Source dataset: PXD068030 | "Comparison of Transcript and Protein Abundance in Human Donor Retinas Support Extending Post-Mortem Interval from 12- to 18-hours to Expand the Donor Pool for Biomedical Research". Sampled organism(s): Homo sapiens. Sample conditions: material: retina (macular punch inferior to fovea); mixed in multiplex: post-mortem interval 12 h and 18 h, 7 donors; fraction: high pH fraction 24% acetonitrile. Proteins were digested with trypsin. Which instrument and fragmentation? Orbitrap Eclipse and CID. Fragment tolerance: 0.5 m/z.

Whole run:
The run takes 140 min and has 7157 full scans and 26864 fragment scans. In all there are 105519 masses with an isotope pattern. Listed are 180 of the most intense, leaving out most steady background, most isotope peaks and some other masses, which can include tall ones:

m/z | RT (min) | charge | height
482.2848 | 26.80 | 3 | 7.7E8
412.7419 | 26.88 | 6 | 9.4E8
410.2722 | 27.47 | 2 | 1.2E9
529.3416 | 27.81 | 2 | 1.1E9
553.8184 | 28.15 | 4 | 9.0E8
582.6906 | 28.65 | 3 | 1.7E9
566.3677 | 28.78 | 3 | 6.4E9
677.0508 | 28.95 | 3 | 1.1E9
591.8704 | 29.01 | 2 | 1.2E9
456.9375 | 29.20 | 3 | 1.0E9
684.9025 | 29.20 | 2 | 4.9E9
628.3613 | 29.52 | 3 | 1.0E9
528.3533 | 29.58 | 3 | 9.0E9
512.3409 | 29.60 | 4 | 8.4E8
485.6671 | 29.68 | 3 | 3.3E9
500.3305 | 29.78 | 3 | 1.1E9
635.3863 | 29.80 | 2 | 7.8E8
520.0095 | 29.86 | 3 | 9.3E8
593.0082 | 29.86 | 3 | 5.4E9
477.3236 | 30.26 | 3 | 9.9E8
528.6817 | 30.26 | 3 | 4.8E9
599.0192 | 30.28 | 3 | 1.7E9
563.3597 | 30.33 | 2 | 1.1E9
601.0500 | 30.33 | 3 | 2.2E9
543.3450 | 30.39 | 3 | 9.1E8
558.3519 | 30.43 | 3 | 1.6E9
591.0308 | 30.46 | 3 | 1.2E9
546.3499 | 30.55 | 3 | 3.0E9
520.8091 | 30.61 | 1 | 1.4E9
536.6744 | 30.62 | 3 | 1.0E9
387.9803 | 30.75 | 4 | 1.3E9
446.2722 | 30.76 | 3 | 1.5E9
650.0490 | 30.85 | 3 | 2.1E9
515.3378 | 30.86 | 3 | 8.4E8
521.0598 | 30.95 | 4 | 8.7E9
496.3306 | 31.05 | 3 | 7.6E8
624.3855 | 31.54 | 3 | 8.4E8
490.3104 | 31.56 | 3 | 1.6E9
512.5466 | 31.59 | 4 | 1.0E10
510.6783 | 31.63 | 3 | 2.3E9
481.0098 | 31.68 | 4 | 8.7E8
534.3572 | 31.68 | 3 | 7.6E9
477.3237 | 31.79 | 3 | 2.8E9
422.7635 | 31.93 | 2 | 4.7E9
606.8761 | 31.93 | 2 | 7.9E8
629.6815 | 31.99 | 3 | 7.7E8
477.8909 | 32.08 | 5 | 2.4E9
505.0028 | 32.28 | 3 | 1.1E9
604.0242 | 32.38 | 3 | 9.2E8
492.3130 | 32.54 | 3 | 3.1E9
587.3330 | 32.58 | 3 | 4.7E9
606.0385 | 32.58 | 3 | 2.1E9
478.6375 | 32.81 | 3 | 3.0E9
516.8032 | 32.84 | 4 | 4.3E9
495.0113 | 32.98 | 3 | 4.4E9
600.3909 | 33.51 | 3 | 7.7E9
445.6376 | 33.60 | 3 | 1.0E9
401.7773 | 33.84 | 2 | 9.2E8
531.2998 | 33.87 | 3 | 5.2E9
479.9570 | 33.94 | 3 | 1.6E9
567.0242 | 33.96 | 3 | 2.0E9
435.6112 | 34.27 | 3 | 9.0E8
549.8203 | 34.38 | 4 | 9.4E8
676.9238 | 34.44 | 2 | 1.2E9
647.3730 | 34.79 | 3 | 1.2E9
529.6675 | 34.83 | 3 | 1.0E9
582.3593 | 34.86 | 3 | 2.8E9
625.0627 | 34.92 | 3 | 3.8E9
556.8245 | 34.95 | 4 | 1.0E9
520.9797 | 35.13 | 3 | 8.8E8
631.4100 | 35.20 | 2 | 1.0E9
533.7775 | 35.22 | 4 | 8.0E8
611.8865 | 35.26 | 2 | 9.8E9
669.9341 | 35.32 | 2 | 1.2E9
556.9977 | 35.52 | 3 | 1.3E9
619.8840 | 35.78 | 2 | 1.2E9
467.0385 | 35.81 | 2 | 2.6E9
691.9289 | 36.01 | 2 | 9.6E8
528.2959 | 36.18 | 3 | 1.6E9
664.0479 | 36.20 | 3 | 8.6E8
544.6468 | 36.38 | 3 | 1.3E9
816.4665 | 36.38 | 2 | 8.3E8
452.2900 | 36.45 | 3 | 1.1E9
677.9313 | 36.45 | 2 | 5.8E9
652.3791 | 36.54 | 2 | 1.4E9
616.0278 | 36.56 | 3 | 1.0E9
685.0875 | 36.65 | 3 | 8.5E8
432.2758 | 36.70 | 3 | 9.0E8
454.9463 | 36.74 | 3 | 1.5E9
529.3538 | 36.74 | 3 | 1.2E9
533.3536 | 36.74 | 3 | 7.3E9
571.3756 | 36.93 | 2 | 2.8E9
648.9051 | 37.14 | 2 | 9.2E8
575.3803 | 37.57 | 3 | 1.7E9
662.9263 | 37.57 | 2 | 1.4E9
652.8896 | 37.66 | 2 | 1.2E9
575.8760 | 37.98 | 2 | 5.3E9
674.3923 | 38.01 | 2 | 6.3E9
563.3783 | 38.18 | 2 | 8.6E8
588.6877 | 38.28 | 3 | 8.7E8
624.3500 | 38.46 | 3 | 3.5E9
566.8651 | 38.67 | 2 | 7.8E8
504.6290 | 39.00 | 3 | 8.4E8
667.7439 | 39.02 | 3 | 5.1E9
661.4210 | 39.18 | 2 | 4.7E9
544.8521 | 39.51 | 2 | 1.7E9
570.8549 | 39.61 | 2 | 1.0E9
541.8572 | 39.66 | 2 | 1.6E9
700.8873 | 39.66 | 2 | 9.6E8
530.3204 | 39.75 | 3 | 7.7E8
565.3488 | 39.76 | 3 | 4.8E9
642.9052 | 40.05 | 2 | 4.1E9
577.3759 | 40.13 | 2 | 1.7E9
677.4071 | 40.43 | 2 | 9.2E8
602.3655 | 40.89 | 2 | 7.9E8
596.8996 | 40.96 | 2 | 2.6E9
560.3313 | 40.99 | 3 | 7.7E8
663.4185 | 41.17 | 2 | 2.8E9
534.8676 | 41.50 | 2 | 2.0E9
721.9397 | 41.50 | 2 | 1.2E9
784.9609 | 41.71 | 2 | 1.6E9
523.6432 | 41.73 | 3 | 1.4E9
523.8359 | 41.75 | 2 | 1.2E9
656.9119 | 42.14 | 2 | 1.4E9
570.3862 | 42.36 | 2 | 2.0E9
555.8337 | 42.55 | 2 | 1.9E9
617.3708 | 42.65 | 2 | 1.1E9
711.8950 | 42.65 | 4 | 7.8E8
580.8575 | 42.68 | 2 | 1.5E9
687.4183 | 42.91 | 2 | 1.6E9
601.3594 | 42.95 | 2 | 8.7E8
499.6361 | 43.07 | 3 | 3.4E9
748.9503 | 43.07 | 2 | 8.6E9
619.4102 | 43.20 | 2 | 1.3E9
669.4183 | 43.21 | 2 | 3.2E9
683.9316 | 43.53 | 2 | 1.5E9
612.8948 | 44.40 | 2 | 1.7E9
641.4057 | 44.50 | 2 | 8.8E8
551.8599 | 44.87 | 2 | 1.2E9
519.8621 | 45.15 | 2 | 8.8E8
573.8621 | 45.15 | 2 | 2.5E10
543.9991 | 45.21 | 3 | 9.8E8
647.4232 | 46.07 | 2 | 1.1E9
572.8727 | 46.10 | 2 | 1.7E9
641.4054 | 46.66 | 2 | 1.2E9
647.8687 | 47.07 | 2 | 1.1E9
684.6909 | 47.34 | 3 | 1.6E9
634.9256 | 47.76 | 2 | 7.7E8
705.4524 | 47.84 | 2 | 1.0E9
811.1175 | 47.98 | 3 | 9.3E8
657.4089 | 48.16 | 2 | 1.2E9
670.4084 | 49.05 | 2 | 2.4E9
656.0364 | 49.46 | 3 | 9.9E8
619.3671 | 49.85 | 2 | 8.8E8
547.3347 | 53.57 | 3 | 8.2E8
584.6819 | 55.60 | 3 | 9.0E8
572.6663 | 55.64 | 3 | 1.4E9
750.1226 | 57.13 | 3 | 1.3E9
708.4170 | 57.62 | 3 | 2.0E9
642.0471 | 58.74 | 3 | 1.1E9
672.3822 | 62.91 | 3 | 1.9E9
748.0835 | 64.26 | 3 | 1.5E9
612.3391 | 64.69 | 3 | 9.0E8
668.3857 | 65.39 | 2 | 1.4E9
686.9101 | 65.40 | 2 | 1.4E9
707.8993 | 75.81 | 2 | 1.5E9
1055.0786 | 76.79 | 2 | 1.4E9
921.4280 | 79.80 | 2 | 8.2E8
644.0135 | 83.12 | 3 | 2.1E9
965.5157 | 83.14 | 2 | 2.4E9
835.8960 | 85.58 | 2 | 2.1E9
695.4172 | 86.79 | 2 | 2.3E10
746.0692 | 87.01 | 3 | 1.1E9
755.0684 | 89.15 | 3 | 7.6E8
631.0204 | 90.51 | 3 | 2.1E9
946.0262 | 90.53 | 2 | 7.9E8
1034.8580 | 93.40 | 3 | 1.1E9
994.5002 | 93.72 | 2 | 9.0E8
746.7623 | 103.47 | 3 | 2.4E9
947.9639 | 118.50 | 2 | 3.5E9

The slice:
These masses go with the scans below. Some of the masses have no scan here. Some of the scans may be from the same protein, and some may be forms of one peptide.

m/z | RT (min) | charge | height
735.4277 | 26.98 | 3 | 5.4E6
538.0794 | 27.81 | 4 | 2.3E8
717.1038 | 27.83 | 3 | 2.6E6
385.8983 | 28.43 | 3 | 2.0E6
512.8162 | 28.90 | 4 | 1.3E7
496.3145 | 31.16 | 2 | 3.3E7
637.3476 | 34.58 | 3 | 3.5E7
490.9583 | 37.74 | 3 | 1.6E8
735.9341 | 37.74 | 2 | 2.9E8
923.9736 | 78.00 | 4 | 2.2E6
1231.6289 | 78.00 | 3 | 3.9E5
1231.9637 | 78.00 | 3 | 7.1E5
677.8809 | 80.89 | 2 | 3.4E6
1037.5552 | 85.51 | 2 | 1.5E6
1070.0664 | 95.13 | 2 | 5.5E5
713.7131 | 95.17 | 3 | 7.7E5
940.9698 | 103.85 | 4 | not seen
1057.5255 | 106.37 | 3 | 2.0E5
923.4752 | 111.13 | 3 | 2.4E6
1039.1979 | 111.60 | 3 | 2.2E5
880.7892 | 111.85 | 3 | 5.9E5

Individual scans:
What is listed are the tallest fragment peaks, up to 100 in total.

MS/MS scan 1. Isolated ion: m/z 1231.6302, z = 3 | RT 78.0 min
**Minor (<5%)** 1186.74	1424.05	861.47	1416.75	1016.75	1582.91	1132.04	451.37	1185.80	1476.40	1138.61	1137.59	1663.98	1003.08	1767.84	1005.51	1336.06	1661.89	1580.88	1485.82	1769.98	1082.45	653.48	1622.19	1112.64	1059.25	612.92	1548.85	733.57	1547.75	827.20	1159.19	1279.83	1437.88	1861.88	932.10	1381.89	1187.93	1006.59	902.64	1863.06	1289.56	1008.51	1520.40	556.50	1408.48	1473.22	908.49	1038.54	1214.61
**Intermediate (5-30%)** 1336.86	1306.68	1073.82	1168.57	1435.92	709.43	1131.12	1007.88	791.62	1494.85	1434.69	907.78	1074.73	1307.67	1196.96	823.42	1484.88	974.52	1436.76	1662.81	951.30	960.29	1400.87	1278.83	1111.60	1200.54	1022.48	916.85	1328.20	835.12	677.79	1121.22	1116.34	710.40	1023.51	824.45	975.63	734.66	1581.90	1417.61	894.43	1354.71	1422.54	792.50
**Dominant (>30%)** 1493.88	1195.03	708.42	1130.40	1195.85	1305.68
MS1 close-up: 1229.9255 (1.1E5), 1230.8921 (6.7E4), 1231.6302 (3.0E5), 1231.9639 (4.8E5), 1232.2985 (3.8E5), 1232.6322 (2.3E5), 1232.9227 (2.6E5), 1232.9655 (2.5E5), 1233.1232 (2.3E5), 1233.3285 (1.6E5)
Interpreted peaks:
y1 +K(tmtpro): 451.37
y3 +PC(cam): 708.42
y4 +D: 823.42
y5 +A: 894.43
y6 +Q: 1022.48
y7 +D: 1137.59
y9 +PA: 1305.68
y10 +E: 1434.69
y11 +I: 1547.75
y12 +N: 1661.89
y14 +SL: 1861.88
b5: 733.57
b6 +Q: 861.47
b7 +L: 974.52
b8 +H: 1111.60
b12: 1581.90
b12++: 791.62
b15++ +SYS: 960.29
b17++ +LN: 1073.82
b18++ +I: 1130.40
b19++ +E: 1195.03
b21++ +PA: 1278.83
b24++ +DQA: 1435.92
y6-NH3: 1005.51
y10-NH3: 1417.61
b15-H2O++ or b15-NH3++: 951.30
b16-H2O++ or b16-NH3++: 1007.88
y3 13C: 709.43
y4 13C: 824.45
b7 13C: 975.63
y6-NH3 13C: 1006.59
y6 13C: 1023.51
b8 13C: 1112.64
y9 13C: 1306.68
y11 13C: 1548.85
b12 13C: 1582.91
y14 13C: 1863.06
Candidate: (tmtpro)-SAAAQQLHLEIDSYSLNIEPADQADPC(cam)K(tmtpro) (prob. 0.99)
Protein: Interphotoreceptor matrix proteoglycan 1 (IMPG1, Q17R60)

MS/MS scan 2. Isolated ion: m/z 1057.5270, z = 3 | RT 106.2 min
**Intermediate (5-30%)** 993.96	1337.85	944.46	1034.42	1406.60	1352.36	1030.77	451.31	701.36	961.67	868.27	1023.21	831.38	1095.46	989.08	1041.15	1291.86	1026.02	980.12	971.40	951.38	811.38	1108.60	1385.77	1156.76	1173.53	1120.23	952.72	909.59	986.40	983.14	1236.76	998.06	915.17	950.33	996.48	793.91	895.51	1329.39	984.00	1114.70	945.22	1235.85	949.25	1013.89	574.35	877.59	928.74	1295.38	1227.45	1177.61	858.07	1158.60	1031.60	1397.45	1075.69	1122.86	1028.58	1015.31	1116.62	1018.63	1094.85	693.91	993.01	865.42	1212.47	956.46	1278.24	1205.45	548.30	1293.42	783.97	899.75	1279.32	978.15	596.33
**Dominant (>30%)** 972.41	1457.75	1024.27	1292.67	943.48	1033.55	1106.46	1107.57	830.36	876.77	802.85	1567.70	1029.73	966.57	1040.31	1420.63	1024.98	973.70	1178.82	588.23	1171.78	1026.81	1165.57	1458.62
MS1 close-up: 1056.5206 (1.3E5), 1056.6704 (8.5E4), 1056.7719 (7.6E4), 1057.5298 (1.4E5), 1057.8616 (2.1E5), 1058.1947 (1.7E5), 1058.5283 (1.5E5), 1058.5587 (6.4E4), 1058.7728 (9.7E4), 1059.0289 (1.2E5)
Interpreted peaks:
y6: 588.23
y7 +L: 701.36
y8 +E: 830.36
y9 +L: 943.48
y10 +Y: 1106.46
y11 +A: 1177.61
y14++ +FQN: 783.97
y18++: 1165.57
y21++ +DEE: 1352.36
b8: 972.41
b11++ +K(tmtpro)EA: 802.85
b12++ +F: 876.77
b16++: 1114.70
y8 13C: 831.38
y9 13C: 944.46
Candidate: EQPLDEEMK(tmtpro)EAFQNAYLELGGLGER (prob. 0.99)
Protein: Sodium/potassium-transporting ATPase subunit alpha-3 (ATP1A3, P13637)

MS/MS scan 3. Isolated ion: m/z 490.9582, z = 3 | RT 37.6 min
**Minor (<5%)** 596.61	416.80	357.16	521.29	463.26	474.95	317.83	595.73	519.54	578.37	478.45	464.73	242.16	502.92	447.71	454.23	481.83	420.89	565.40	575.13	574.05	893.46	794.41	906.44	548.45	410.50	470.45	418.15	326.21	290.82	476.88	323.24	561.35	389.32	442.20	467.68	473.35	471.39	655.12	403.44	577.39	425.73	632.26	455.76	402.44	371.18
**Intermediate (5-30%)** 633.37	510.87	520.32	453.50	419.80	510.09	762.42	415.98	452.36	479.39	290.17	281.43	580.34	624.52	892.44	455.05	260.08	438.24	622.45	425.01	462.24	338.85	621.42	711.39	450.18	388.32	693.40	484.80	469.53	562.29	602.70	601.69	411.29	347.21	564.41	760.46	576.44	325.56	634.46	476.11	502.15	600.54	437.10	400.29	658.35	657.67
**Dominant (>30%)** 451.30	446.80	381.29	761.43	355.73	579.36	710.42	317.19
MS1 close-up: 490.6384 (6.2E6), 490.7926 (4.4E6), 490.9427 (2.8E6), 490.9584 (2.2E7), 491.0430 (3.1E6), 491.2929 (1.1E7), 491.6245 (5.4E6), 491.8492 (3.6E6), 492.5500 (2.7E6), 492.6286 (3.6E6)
Interpreted peaks:
y1 +K(tmtpro): 451.30
y2 +Q: 579.36
y2++: 290.17
y3 +M: 710.42
y3++: 355.73
y4++ +Q: 419.80
b2 +(tmtpro)-SQ: 520.32
b3 +L: 633.37
b3++: 317.19
b4 +Q: 761.43
b4++: 381.29
b5 +M: 892.44
b5++: 446.80
b6++ +Q: 510.87
y1 13C: 452.36
b2 13C: 521.29
y2 13C: 580.34
b3 13C: 634.46
y3 13C: 711.39
b4 13C: 762.42
b5 13C: 893.46
Candidate: (tmtpro)-SQLQMQK(tmtpro) (prob. 0.99)
Protein: Interphotoreceptor matrix proteoglycan 1 (IMPG1, Q17R60)

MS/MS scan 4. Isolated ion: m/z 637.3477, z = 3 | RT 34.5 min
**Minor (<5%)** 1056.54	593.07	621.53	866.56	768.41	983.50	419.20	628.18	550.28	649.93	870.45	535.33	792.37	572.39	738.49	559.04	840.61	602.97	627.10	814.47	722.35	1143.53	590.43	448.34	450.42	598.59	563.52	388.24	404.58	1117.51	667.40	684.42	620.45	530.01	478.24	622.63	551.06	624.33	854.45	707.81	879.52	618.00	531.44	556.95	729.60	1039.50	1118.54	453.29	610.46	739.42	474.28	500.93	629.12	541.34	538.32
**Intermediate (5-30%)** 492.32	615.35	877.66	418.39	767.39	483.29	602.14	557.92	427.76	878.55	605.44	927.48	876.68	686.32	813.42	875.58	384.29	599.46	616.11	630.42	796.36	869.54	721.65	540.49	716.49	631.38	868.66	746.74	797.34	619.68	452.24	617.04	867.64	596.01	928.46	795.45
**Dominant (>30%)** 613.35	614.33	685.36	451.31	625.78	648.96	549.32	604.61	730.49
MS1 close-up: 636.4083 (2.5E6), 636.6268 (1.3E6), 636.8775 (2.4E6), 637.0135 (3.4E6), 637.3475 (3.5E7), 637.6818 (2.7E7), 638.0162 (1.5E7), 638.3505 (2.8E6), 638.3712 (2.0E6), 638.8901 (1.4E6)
Interpreted peaks:
y1 +K(tmtpro): 451.31
y2 +Y: 614.33
y3 +A: 685.36
y4 +Q: 813.42
y5 +N: 927.48
y6 +E: 1056.54
y7 +S: 1143.53
b1 +(tmtpro)-L: 418.39
b3 +PD: 630.42
b4 +H: 767.39
b4++: 384.29
b5 +S: 854.45
b6 +E: 983.50
b6++: 492.32
b7++ +N: 549.32
b8++ +Q: 613.35
b9++ +A: 648.96
b10++ +Y: 730.49
y3-H2O: 667.40
y4-H2O: 795.45
y4-NH3: 796.36
b6-H2O++: 483.29
b7-H2O++: 540.49
b5++ or y8+++: 427.76
b1 13C: 419.20
y1 13C: 452.24
y2 13C: 615.35
y3 13C: 686.32
b4 13C: 768.41
y4 13C: 814.47
y5 13C: 928.46
Candidate: (tmtpro)-LPDHSENQAYK(tmtpro) (prob. 0.99)
Protein: Interphotoreceptor matrix proteoglycan 1 (IMPG1, Q17R60)

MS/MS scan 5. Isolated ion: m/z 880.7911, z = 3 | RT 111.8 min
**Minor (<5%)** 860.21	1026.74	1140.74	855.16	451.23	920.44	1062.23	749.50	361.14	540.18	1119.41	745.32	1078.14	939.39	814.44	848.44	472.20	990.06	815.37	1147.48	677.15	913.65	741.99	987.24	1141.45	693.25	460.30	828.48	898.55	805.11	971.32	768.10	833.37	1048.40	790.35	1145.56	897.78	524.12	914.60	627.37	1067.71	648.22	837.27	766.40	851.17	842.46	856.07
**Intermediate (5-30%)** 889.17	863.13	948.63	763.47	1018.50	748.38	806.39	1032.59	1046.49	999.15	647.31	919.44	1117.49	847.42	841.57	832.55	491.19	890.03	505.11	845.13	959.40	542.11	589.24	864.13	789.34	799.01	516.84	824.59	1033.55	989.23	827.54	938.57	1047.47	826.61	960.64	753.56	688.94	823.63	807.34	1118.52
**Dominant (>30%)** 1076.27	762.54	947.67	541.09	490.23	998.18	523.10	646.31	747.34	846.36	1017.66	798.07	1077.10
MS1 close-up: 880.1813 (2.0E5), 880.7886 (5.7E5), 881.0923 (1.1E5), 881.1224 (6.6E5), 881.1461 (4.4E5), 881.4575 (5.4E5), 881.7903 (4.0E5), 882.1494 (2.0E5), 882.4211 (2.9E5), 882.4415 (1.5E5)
Interpreted peaks:
y3 +EGR: 361.14
y4 +E: 490.23
y5 +V: 589.24
y6 +G: 646.31
y7 +T: 747.34
y8 +V: 846.36
y9 +I: 959.40
y10 +S: 1046.49
y11 +A: 1117.49
b4: 693.25
b5 +I: 806.39
b6 +L: 919.44
b7 +L: 1032.59
b11++: 762.54
b12++ +A: 798.07
b13++ +S: 841.57
b15++ +IV: 947.67
b16++ +T: 998.18
b18++ +GV: 1076.27
y4-H2O: 472.20
b13-H2O++: 832.55
b14-H2O++: 889.17
b17-H2O++: 1017.66
y4 13C: 491.19
y6 13C: 647.31
y7 13C: 748.38
b5 13C: 807.34
y8 13C: 847.42
b6 13C: 920.44
b7 13C: 1033.55
y10 13C: 1047.47
y11 13C: 1118.52
Candidate: (tmtpro)-AADMILLDDNFASIVTGVEEGR (prob. 0.99)
Protein: Sodium/potassium-transporting ATPase subunit alpha-3 (ATP1A3, P13637) (or a close relative)

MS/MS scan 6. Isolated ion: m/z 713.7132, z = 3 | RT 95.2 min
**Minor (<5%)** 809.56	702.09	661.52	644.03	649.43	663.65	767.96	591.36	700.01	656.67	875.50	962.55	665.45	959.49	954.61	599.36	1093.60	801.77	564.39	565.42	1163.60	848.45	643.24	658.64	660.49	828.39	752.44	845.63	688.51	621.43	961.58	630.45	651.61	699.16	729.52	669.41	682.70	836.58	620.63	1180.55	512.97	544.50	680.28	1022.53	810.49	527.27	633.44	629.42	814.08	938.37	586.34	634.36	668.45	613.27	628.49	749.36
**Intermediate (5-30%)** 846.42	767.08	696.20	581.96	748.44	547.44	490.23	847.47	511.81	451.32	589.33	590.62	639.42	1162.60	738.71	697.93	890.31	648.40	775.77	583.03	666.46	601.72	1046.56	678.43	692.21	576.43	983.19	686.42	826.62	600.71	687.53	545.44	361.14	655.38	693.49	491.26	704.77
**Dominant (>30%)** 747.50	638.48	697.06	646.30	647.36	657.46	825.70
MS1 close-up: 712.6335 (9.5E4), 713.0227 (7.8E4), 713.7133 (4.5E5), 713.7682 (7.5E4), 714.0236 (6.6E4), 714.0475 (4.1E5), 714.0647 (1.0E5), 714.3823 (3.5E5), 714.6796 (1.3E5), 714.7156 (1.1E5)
Relative to scan 5, this peptide measures about 501.23 Da lighter. Recurring here: scan 5's y3, y4, y5, y6, y8, y9 and y10. Shifted by that mass, divided by the ion's charge: that scan's b11++ to 511.81 (b6++ here), b12++ to 547.44 (b7++ here), b13++ to 590.62 (b8++ here), b15++ to 697.06 (b10++ here), b18++ to 825.70 (b13++ here).
Interpreted peaks:
y3 +EGR: 361.14
y4 +E: 490.23
y5 +V: 589.33
y6 +G: 646.30
y8 +VT: 846.42
y9 +I: 959.49
y10 +S: 1046.56
b5: 875.50
b6 +F: 1022.53
b6++: 511.81
b7 +A: 1093.60
b7++: 547.44
b8 +S: 1180.55
b8++: 590.62
b10++ +IV: 697.06
b13++ +TGV: 825.70
b8-H2O: 1162.60
b8-H2O++: 581.96
b9-H2O++: 638.48
b12-H2O++: 767.08
y4 13C: 491.26
y8 13C: 847.47
Candidate: (tmtpro)-LLDDNFASIVTGVEEGR (prob. 0.99)
Protein: Sodium/potassium-transporting ATPase subunit alpha-3 (ATP1A3, P13637) (or a close relative)

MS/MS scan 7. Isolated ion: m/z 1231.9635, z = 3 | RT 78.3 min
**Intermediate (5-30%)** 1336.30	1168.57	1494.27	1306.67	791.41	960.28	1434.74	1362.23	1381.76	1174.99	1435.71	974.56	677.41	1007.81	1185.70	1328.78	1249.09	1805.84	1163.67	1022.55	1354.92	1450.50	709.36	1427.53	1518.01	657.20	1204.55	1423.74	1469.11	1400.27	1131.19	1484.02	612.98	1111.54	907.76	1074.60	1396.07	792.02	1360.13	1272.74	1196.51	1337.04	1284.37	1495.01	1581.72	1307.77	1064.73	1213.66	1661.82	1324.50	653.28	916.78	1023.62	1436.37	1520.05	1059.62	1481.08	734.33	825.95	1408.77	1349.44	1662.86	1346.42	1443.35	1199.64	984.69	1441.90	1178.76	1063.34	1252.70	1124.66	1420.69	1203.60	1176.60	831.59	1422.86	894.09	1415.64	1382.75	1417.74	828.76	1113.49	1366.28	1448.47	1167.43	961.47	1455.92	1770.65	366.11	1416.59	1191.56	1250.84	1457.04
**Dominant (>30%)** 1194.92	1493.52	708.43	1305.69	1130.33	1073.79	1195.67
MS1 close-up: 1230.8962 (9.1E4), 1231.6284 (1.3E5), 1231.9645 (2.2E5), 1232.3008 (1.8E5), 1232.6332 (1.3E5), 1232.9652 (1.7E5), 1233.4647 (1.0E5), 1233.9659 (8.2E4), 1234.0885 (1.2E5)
Interpreted peaks:
y3 +PC(cam)K(tmtpro): 708.43
y6 +QAD: 1022.55
y9 +PAD: 1305.69
y10 +E: 1434.74
y12 +NI: 1661.82
y12++: 831.59
y21++: 1360.13
y23++ +QL: 1481.08
b7: 974.56
b8 +H: 1111.54
b9++ +L: 612.98
b10++ +E: 677.41
b12 +ID: 1581.72
b12++: 791.41
b14++ +SY: 916.78
b15++ +S: 960.28
b17++ +LN: 1073.79
b18++ +I: 1130.33
b19++ +E: 1194.92
b22++ +PAD: 1336.30
b23++ +Q: 1400.27
b25++ +AD: 1493.52
y8-NH3: 1191.56
y10-NH3: 1417.74
b16-H2O++: 1007.81
b17-H2O++: 1064.73
b19-H2O++: 1185.70
y3 13C: 709.36
y6 13C: 1023.62
y9 13C: 1306.67
y12 13C: 1662.86
Candidate: (tmtpro)-SAAAQQLHLEIDSYSLNIEPADQADPC(cam)K(tmtpro) with an M+1 precursor (prob. 0.99)
Protein: Interphotoreceptor matrix proteoglycan 1 (IMPG1, Q17R60)

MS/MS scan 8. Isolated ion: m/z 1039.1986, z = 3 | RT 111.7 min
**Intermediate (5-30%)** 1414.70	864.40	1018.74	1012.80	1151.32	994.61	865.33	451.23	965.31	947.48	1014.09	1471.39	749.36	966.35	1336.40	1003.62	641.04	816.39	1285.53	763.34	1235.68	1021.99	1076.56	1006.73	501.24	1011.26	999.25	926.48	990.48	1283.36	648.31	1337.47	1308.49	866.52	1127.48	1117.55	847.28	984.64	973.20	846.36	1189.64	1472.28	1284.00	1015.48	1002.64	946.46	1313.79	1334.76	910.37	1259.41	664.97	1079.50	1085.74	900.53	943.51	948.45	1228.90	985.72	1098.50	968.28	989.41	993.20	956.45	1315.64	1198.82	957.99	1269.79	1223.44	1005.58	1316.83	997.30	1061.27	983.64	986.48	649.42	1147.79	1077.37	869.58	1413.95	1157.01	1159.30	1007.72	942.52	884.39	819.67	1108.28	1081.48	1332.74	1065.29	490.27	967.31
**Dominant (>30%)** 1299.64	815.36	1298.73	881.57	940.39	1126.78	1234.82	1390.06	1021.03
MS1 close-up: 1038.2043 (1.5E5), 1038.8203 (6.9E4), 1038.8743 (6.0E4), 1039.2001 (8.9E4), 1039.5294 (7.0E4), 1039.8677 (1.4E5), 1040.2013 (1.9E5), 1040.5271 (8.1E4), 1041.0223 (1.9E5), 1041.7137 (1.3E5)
Interpreted peaks:
y3 +YYR: 501.24
y4 +F: 648.31
y5 +T: 749.36
y6 +D: 864.40
y7 +T: 965.31
y10 +EEL: 1336.40
y20++: 1151.32
y23++ +PDL: 1313.79
b2 +(tmtpro)-GQ: 490.27
b5 +PDL: 815.36
b8 +PEG: 1098.50
b10 +SL: 1298.73
b19++: 1126.78
b21++ +DT: 1234.82
b23++ +FY: 1390.06
b24++ +Y: 1471.39
b15-H2O++: 881.57
b5 13C: 816.39
y10 13C: 1337.47
Candidate: (tmtpro)-GQPDLPEGSLPIATVEELTDTFYYR (prob. 0.90)
Protein: Protein THEMIS2 (THEMIS2, Q5TEJ8)

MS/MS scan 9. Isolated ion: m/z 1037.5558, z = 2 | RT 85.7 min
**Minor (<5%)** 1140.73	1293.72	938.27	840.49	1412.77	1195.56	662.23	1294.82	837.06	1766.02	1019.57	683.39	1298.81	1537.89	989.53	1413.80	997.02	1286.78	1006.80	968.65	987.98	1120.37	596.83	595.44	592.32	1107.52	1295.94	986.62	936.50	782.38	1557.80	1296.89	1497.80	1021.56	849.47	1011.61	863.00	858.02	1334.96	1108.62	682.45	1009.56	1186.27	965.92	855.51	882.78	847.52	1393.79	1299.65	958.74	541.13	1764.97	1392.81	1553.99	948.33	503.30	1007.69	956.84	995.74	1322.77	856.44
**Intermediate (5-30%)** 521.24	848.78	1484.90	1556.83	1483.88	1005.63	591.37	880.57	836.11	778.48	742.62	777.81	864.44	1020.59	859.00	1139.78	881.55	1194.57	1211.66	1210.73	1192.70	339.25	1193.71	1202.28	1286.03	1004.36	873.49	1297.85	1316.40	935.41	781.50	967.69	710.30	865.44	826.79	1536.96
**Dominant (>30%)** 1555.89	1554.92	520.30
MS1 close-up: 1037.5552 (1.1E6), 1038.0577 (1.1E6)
Interpreted peaks:
y4: 520.30
y5 +A: 591.37
y8 +SDA: 864.44
y9 +A: 935.41
y11 +AT: 1107.52
y12 +S: 1194.57
y13 +V: 1293.72
y14 +V: 1392.81
b3 +(tmtpro)-YTI: 682.45
b4 +V: 781.50
b5 +V: 880.57
b6 +S: 967.69
b8 +AT: 1139.78
b9 +A: 1210.73
b10 +S: 1297.85
b11 +D: 1412.77
b12 +A: 1483.88
b13 +A: 1554.92
b15 +PL: 1764.97
y4-NH3: 503.30
y10-NH3: 1019.57
b7-H2O: 1020.59
b9-H2O: 1192.70
b13-H2O: 1536.96
y4 13C: 521.24
y5 13C: 592.32
b4 13C: 782.38
y8 13C: 865.44
b5 13C: 881.55
y9 13C: 936.50
b6 13C: 968.65
b7-H2O 13C: 1021.56
y11 13C: 1108.62
b8 13C: 1140.73
y12 13C: 1195.56
y13 13C: 1294.82
b10 13C: 1298.81
y14 13C: 1393.79
b11 13C: 1413.80
b12 13C: 1484.90
b13-H2O 13C: 1537.89
b13 13C: 1555.89
Candidate: (tmtpro)-YTIVVSATASDAAPLQY (prob. 0.99)
Protein: ATP synthase F(1) complex subunit alpha, mitochondrial (ATP5F1A, P25705)

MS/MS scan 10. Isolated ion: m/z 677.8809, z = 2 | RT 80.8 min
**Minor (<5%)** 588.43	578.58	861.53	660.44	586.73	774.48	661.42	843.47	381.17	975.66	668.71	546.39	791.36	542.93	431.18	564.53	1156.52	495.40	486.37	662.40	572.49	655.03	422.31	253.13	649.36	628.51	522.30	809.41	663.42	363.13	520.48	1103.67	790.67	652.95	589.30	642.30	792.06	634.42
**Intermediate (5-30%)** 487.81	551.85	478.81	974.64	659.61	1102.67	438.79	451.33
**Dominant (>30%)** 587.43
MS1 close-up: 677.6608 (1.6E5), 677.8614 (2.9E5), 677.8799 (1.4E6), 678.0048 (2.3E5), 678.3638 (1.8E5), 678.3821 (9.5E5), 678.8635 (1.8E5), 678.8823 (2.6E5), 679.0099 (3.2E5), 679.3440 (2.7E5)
Interpreted peaks:
y2 +AY: 253.13
y3 +Q: 381.17
b3 +(tmtpro)-QIL: 659.61
b4 +D: 774.48
b5 +S: 861.53
b6 +L: 974.64
b7 +Q: 1102.67
b5-H2O: 843.47
b3 13C: 660.44
b6 13C: 975.66
b7 13C: 1103.67
Candidate: (tmtpro)-QILDSLQAY (prob. 0.90)
Protein: Interphotoreceptor matrix proteoglycan 1 (IMPG1, Q17R60)

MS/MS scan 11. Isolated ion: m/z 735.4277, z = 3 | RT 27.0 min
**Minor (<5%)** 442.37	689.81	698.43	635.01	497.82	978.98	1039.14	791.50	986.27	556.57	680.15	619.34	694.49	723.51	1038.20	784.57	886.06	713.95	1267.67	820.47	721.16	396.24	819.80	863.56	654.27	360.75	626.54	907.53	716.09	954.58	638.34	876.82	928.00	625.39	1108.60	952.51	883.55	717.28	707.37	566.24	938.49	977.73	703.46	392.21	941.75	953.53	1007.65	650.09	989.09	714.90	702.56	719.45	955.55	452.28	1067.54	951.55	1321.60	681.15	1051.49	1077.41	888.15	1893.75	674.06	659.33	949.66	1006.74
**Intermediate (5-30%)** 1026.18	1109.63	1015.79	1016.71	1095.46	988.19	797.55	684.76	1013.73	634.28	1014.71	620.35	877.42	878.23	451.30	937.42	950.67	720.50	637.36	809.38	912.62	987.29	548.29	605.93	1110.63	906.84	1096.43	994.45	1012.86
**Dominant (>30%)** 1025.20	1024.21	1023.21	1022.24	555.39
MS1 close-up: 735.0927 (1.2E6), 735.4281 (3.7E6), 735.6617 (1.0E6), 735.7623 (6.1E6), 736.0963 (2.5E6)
Interpreted peaks:
y1 +K(tmtpro): 451.30
y2 +K(tmtpro): 883.55
y2++: 442.37
y4 +PE: 1109.63
y4++: 555.39
y5++ +T: 605.93
y6 +G: 1267.67
y6++: 634.28
y7++ +Q: 698.43
y9++ +TA: 784.57
y11++ +SA: 863.56
b1 +(tmtpro)-S: 392.21
b3 +SS: 566.24
b4 +A: 637.36
b6 +TA: 809.38
b7 +Q: 937.42
b8 +G: 994.45
b9 +T: 1095.46
b11 +PE: 1321.60
b12++ +K(tmtpro): 877.42
b4-H2O: 619.34
y1 13C: 452.28
b4 13C: 638.34
b7 13C: 938.49
b9 13C: 1096.43
y4 13C: 1110.63
Candidate: (tmtpro)-SSSATAQGTPEK(tmtpro)K(tmtpro) (prob. 0.99)
Protein: Protein FAM210A (FAM210A, Q96ND0)

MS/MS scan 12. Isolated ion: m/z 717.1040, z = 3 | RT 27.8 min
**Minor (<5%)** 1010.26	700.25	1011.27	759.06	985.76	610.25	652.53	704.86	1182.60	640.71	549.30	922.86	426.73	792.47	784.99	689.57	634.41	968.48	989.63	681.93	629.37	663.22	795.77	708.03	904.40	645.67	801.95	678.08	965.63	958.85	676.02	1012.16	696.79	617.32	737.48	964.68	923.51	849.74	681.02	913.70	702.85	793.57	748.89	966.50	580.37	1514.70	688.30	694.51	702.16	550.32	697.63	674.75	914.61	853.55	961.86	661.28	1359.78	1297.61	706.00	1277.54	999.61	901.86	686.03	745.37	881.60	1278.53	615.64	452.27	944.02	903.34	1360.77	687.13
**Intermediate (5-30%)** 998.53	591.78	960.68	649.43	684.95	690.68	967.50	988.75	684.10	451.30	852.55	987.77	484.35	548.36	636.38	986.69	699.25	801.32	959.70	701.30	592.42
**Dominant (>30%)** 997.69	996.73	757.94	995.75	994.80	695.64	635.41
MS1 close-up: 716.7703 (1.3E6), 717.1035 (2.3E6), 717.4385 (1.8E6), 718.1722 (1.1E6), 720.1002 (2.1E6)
Interpreted peaks:
y1 +K(tmtpro): 451.30
y2 +P: 548.36
y3 +S: 635.41
y5++ +K(tmtpro)D: 591.78
y6++ +D: 649.43
b1 +(tmtpro)-K(tmtpro): 737.48
b2 +D: 852.55
b3 +D: 967.50
b3++: 484.35
b5++ +K(tmtpro)D: 757.94
y1 13C: 452.27
y2 13C: 549.30
y3 13C: 636.38
b2 13C: 853.55
b3 13C: 968.48
Candidate: (tmtpro)-K(tmtpro)DDK(tmtpro)DSPK(tmtpro) (prob. 0.99)
Protein: Sodium/potassium-transporting ATPase subunit alpha-3 (ATP1A3, P13637)

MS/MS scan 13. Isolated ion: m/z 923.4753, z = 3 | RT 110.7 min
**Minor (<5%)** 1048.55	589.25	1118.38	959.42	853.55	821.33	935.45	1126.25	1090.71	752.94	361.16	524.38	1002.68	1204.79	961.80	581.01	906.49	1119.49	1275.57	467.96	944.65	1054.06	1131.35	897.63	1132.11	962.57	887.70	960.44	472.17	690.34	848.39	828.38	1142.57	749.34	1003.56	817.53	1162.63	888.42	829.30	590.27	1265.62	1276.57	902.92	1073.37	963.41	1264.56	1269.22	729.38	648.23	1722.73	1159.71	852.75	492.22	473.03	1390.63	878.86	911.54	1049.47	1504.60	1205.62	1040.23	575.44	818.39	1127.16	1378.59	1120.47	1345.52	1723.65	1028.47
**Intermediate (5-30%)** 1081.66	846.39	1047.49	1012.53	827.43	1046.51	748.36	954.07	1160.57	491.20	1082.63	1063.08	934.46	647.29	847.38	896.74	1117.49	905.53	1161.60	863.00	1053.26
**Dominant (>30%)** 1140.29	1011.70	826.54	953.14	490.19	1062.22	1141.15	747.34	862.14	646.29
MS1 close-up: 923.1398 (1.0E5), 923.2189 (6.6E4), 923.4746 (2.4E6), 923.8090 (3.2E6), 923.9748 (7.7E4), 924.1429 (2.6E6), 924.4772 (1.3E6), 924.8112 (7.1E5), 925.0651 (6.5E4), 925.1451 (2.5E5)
Against scan 5, this peptide measures about 128.05 Da heavier. The peaks in common include scan 5's y4, y5, y6, y7, y8, y9, y10 and y11. Moved by the same mass, divided by the ion's charge: that scan's b4 to 821.33 (b5 here), b5 to 934.46 (b6 here), b6 to 1047.49 (b7 here), b7 to 1160.57 (b8 here), b11++ to 826.54 (b12++ here).
Interpreted peaks:
y3 +EGR: 361.16
y4 +E: 490.19
y5 +V: 589.25
y6 +G: 646.29
y7 +T: 747.34
y8 +V: 846.39
y9 +I: 959.42
y10 +S: 1046.51
y11 +A: 1117.49
b4: 690.34
b5 +M: 821.33
b6 +I: 934.46
b7 +L: 1047.49
b8 +L: 1160.57
b9 +D: 1275.57
b11++ +DN: 752.94
b12++ +F: 826.54
b13++ +A: 862.14
b14++ +S: 905.53
b16++ +IV: 1011.70
b17++ +T: 1062.22
b18++ +G: 1090.71
b19++ +V: 1140.29
b20++ +E: 1204.79
y4-H2O: 472.17
b8-H2O: 1142.57
b14-H2O++: 896.74
b15-H2O++: 953.14
b16-H2O++: 1002.68
b18-H2O++: 1081.66
y4 13C: 491.20
y5 13C: 590.27
y6 13C: 647.29
y7 13C: 748.36
y8 13C: 847.38
b6 13C: 935.45
y9 13C: 960.44
b7 13C: 1048.55
y11 13C: 1118.38
b8 13C: 1161.60
b9 13C: 1276.57
Candidate: (tmtpro)-QAADMILLDDNFASIVTGVEEGR (prob. 0.99)
Protein: Sodium/potassium-transporting ATPase subunit alpha-3 (ATP1A3, P13637) (or a close relative)

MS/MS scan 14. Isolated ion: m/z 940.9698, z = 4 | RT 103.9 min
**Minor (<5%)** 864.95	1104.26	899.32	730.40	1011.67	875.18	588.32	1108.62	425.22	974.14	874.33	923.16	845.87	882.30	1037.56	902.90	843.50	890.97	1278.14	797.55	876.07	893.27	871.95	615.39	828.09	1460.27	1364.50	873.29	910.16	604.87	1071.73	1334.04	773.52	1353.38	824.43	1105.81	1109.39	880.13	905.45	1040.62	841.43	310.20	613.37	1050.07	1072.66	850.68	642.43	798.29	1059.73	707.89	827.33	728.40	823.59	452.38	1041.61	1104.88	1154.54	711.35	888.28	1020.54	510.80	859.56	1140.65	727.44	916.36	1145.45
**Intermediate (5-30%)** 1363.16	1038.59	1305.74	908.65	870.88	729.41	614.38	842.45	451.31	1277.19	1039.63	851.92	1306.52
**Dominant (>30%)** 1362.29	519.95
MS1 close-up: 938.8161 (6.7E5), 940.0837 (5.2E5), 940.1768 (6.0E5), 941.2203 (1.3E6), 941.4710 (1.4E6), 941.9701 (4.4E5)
Interpreted peaks:
y1 +K(tmtpro): 451.31
y2 +Y: 614.38
y3 +D: 729.41
y4 +L: 842.45
y6 +PV: 1038.59
y6++: 519.95
b4: 797.55
b16++: 1108.62
b19++ +HEA: 1277.19
b20++ +G: 1305.74
b21++ +I: 1362.29
y1 13C: 452.38
y2 13C: 615.39
y3 13C: 730.40
y4 13C: 843.50
y6 13C: 1039.63
Candidate: (tmtpro)-EFTDLMIEMEDQTNDVHEAGIPVLDYK(tmtpro) (prob. 0.99)
Protein: Plexin-B2 (PLXNB2, O15031)

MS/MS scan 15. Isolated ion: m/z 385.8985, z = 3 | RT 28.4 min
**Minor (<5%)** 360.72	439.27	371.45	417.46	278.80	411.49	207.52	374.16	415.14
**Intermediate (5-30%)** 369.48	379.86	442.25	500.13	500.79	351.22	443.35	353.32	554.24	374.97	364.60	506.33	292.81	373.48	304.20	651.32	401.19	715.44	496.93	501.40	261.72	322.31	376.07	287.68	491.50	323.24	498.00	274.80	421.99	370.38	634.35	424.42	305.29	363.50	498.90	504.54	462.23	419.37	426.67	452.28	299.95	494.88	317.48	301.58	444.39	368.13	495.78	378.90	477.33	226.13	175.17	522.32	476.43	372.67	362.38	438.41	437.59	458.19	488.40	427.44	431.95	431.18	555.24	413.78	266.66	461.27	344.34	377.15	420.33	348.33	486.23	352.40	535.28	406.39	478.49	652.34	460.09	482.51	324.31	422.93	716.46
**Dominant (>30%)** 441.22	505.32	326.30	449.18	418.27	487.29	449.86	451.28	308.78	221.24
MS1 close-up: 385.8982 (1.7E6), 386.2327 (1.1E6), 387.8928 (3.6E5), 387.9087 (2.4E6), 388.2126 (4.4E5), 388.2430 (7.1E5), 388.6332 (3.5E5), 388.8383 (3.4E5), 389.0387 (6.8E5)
Interpreted peaks:
y1 +R: 175.17
y2 +E: 304.20
y3 +H: 441.22
y3++: 221.24
y4 +L: 554.24
y5 +P: 651.32
y5++: 326.30
b1 +(tmtpro)-L: 418.27
b2 +S: 505.32
b4 +PL: 715.44
b6++ +HE: 491.50
b2-H2O: 487.29
a2: 477.33
b1 13C: 419.37
y3 13C: 442.25
b2-H2O 13C: 488.40
b2 13C: 506.33
y4 13C: 555.24
y5 13C: 652.34
b4 13C: 716.46
Candidate: (tmtpro)-LSPLHER (prob. 0.99)
Protein: Proteasome subunit beta type-9 (PSMB9, P28065)

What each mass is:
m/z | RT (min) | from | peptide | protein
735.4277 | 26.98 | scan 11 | (tmtpro)-SSSATAQGTPEK(tmtpro)K(tmtpro) | FAM210A
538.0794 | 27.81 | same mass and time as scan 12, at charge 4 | (tmtpro)-K(tmtpro)DDK(tmtpro)DSPK(tmtpro) | ATP1A3
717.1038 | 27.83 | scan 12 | (tmtpro)-K(tmtpro)DDK(tmtpro)DSPK(tmtpro) | ATP1A3
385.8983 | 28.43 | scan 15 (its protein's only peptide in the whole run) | (tmtpro)-LSPLHER | PSMB9 (rests on one peptide)
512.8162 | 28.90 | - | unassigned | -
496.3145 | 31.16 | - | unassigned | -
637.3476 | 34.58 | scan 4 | (tmtpro)-LPDHSENQAYK(tmtpro) | IMPG1
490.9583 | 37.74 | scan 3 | (tmtpro)-SQLQMQK(tmtpro) | IMPG1
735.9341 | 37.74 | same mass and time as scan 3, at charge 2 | (tmtpro)-SQLQMQK(tmtpro) | IMPG1
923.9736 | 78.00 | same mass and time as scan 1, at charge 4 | (tmtpro)-SAAAQQLHLEIDSYSLNIEPADQADPC(cam)K(tmtpro) | IMPG1
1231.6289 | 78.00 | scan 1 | (tmtpro)-SAAAQQLHLEIDSYSLNIEPADQADPC(cam)K(tmtpro) | IMPG1
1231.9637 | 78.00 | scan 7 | (tmtpro)-SAAAQQLHLEIDSYSLNIEPADQADPC(cam)K(tmtpro) with an M+1 precursor | IMPG1
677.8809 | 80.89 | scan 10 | (tmtpro)-QILDSLQAY | IMPG1
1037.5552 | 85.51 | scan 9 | (tmtpro)-YTIVVSATASDAAPLQY | ATP5F1A
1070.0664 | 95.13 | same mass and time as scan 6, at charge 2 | (tmtpro)-LLDDNFASIVTGVEEGR | ATP1A3 (or a close relative)
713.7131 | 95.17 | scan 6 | (tmtpro)-LLDDNFASIVTGVEEGR | ATP1A3 (or a close relative)
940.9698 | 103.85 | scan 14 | (tmtpro)-EFTDLMIEMEDQTNDVHEAGIPVLDYK(tmtpro) | PLXNB2
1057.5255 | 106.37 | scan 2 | EQPLDEEMK(tmtpro)EAFQNAYLELGGLGER | ATP1A3
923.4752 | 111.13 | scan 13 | (tmtpro)-QAADMILLDDNFASIVTGVEEGR | ATP1A3 (or a close relative)
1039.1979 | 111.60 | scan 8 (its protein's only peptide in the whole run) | (tmtpro)-GQPDLPEGSLPIATVEELTDTFYYR | THEMIS2 (rests on one peptide)
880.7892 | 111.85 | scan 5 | (tmtpro)-AADMILLDDNFASIVTGVEEGR | ATP1A3 (or a close relative)

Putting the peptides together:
- Scans 1, 3, 4, 7 and 10: 4 peptides of Interphotoreceptor matrix proteoglycan 1 (IMPG1, Q17R60). These scans cover residues 88-96, 266-272, 662-689 and 749-759 of its 797 residues.
- Scans 2, 5, 6, 12 and 13: 5 peptides of Sodium/potassium-transporting ATPase subunit alpha-3 (ATP1A3, P13637). These scans cover residues 5-12, 517-541 and 734-756 of its 1013 residues. 3 of the peptides could also come from a close relative.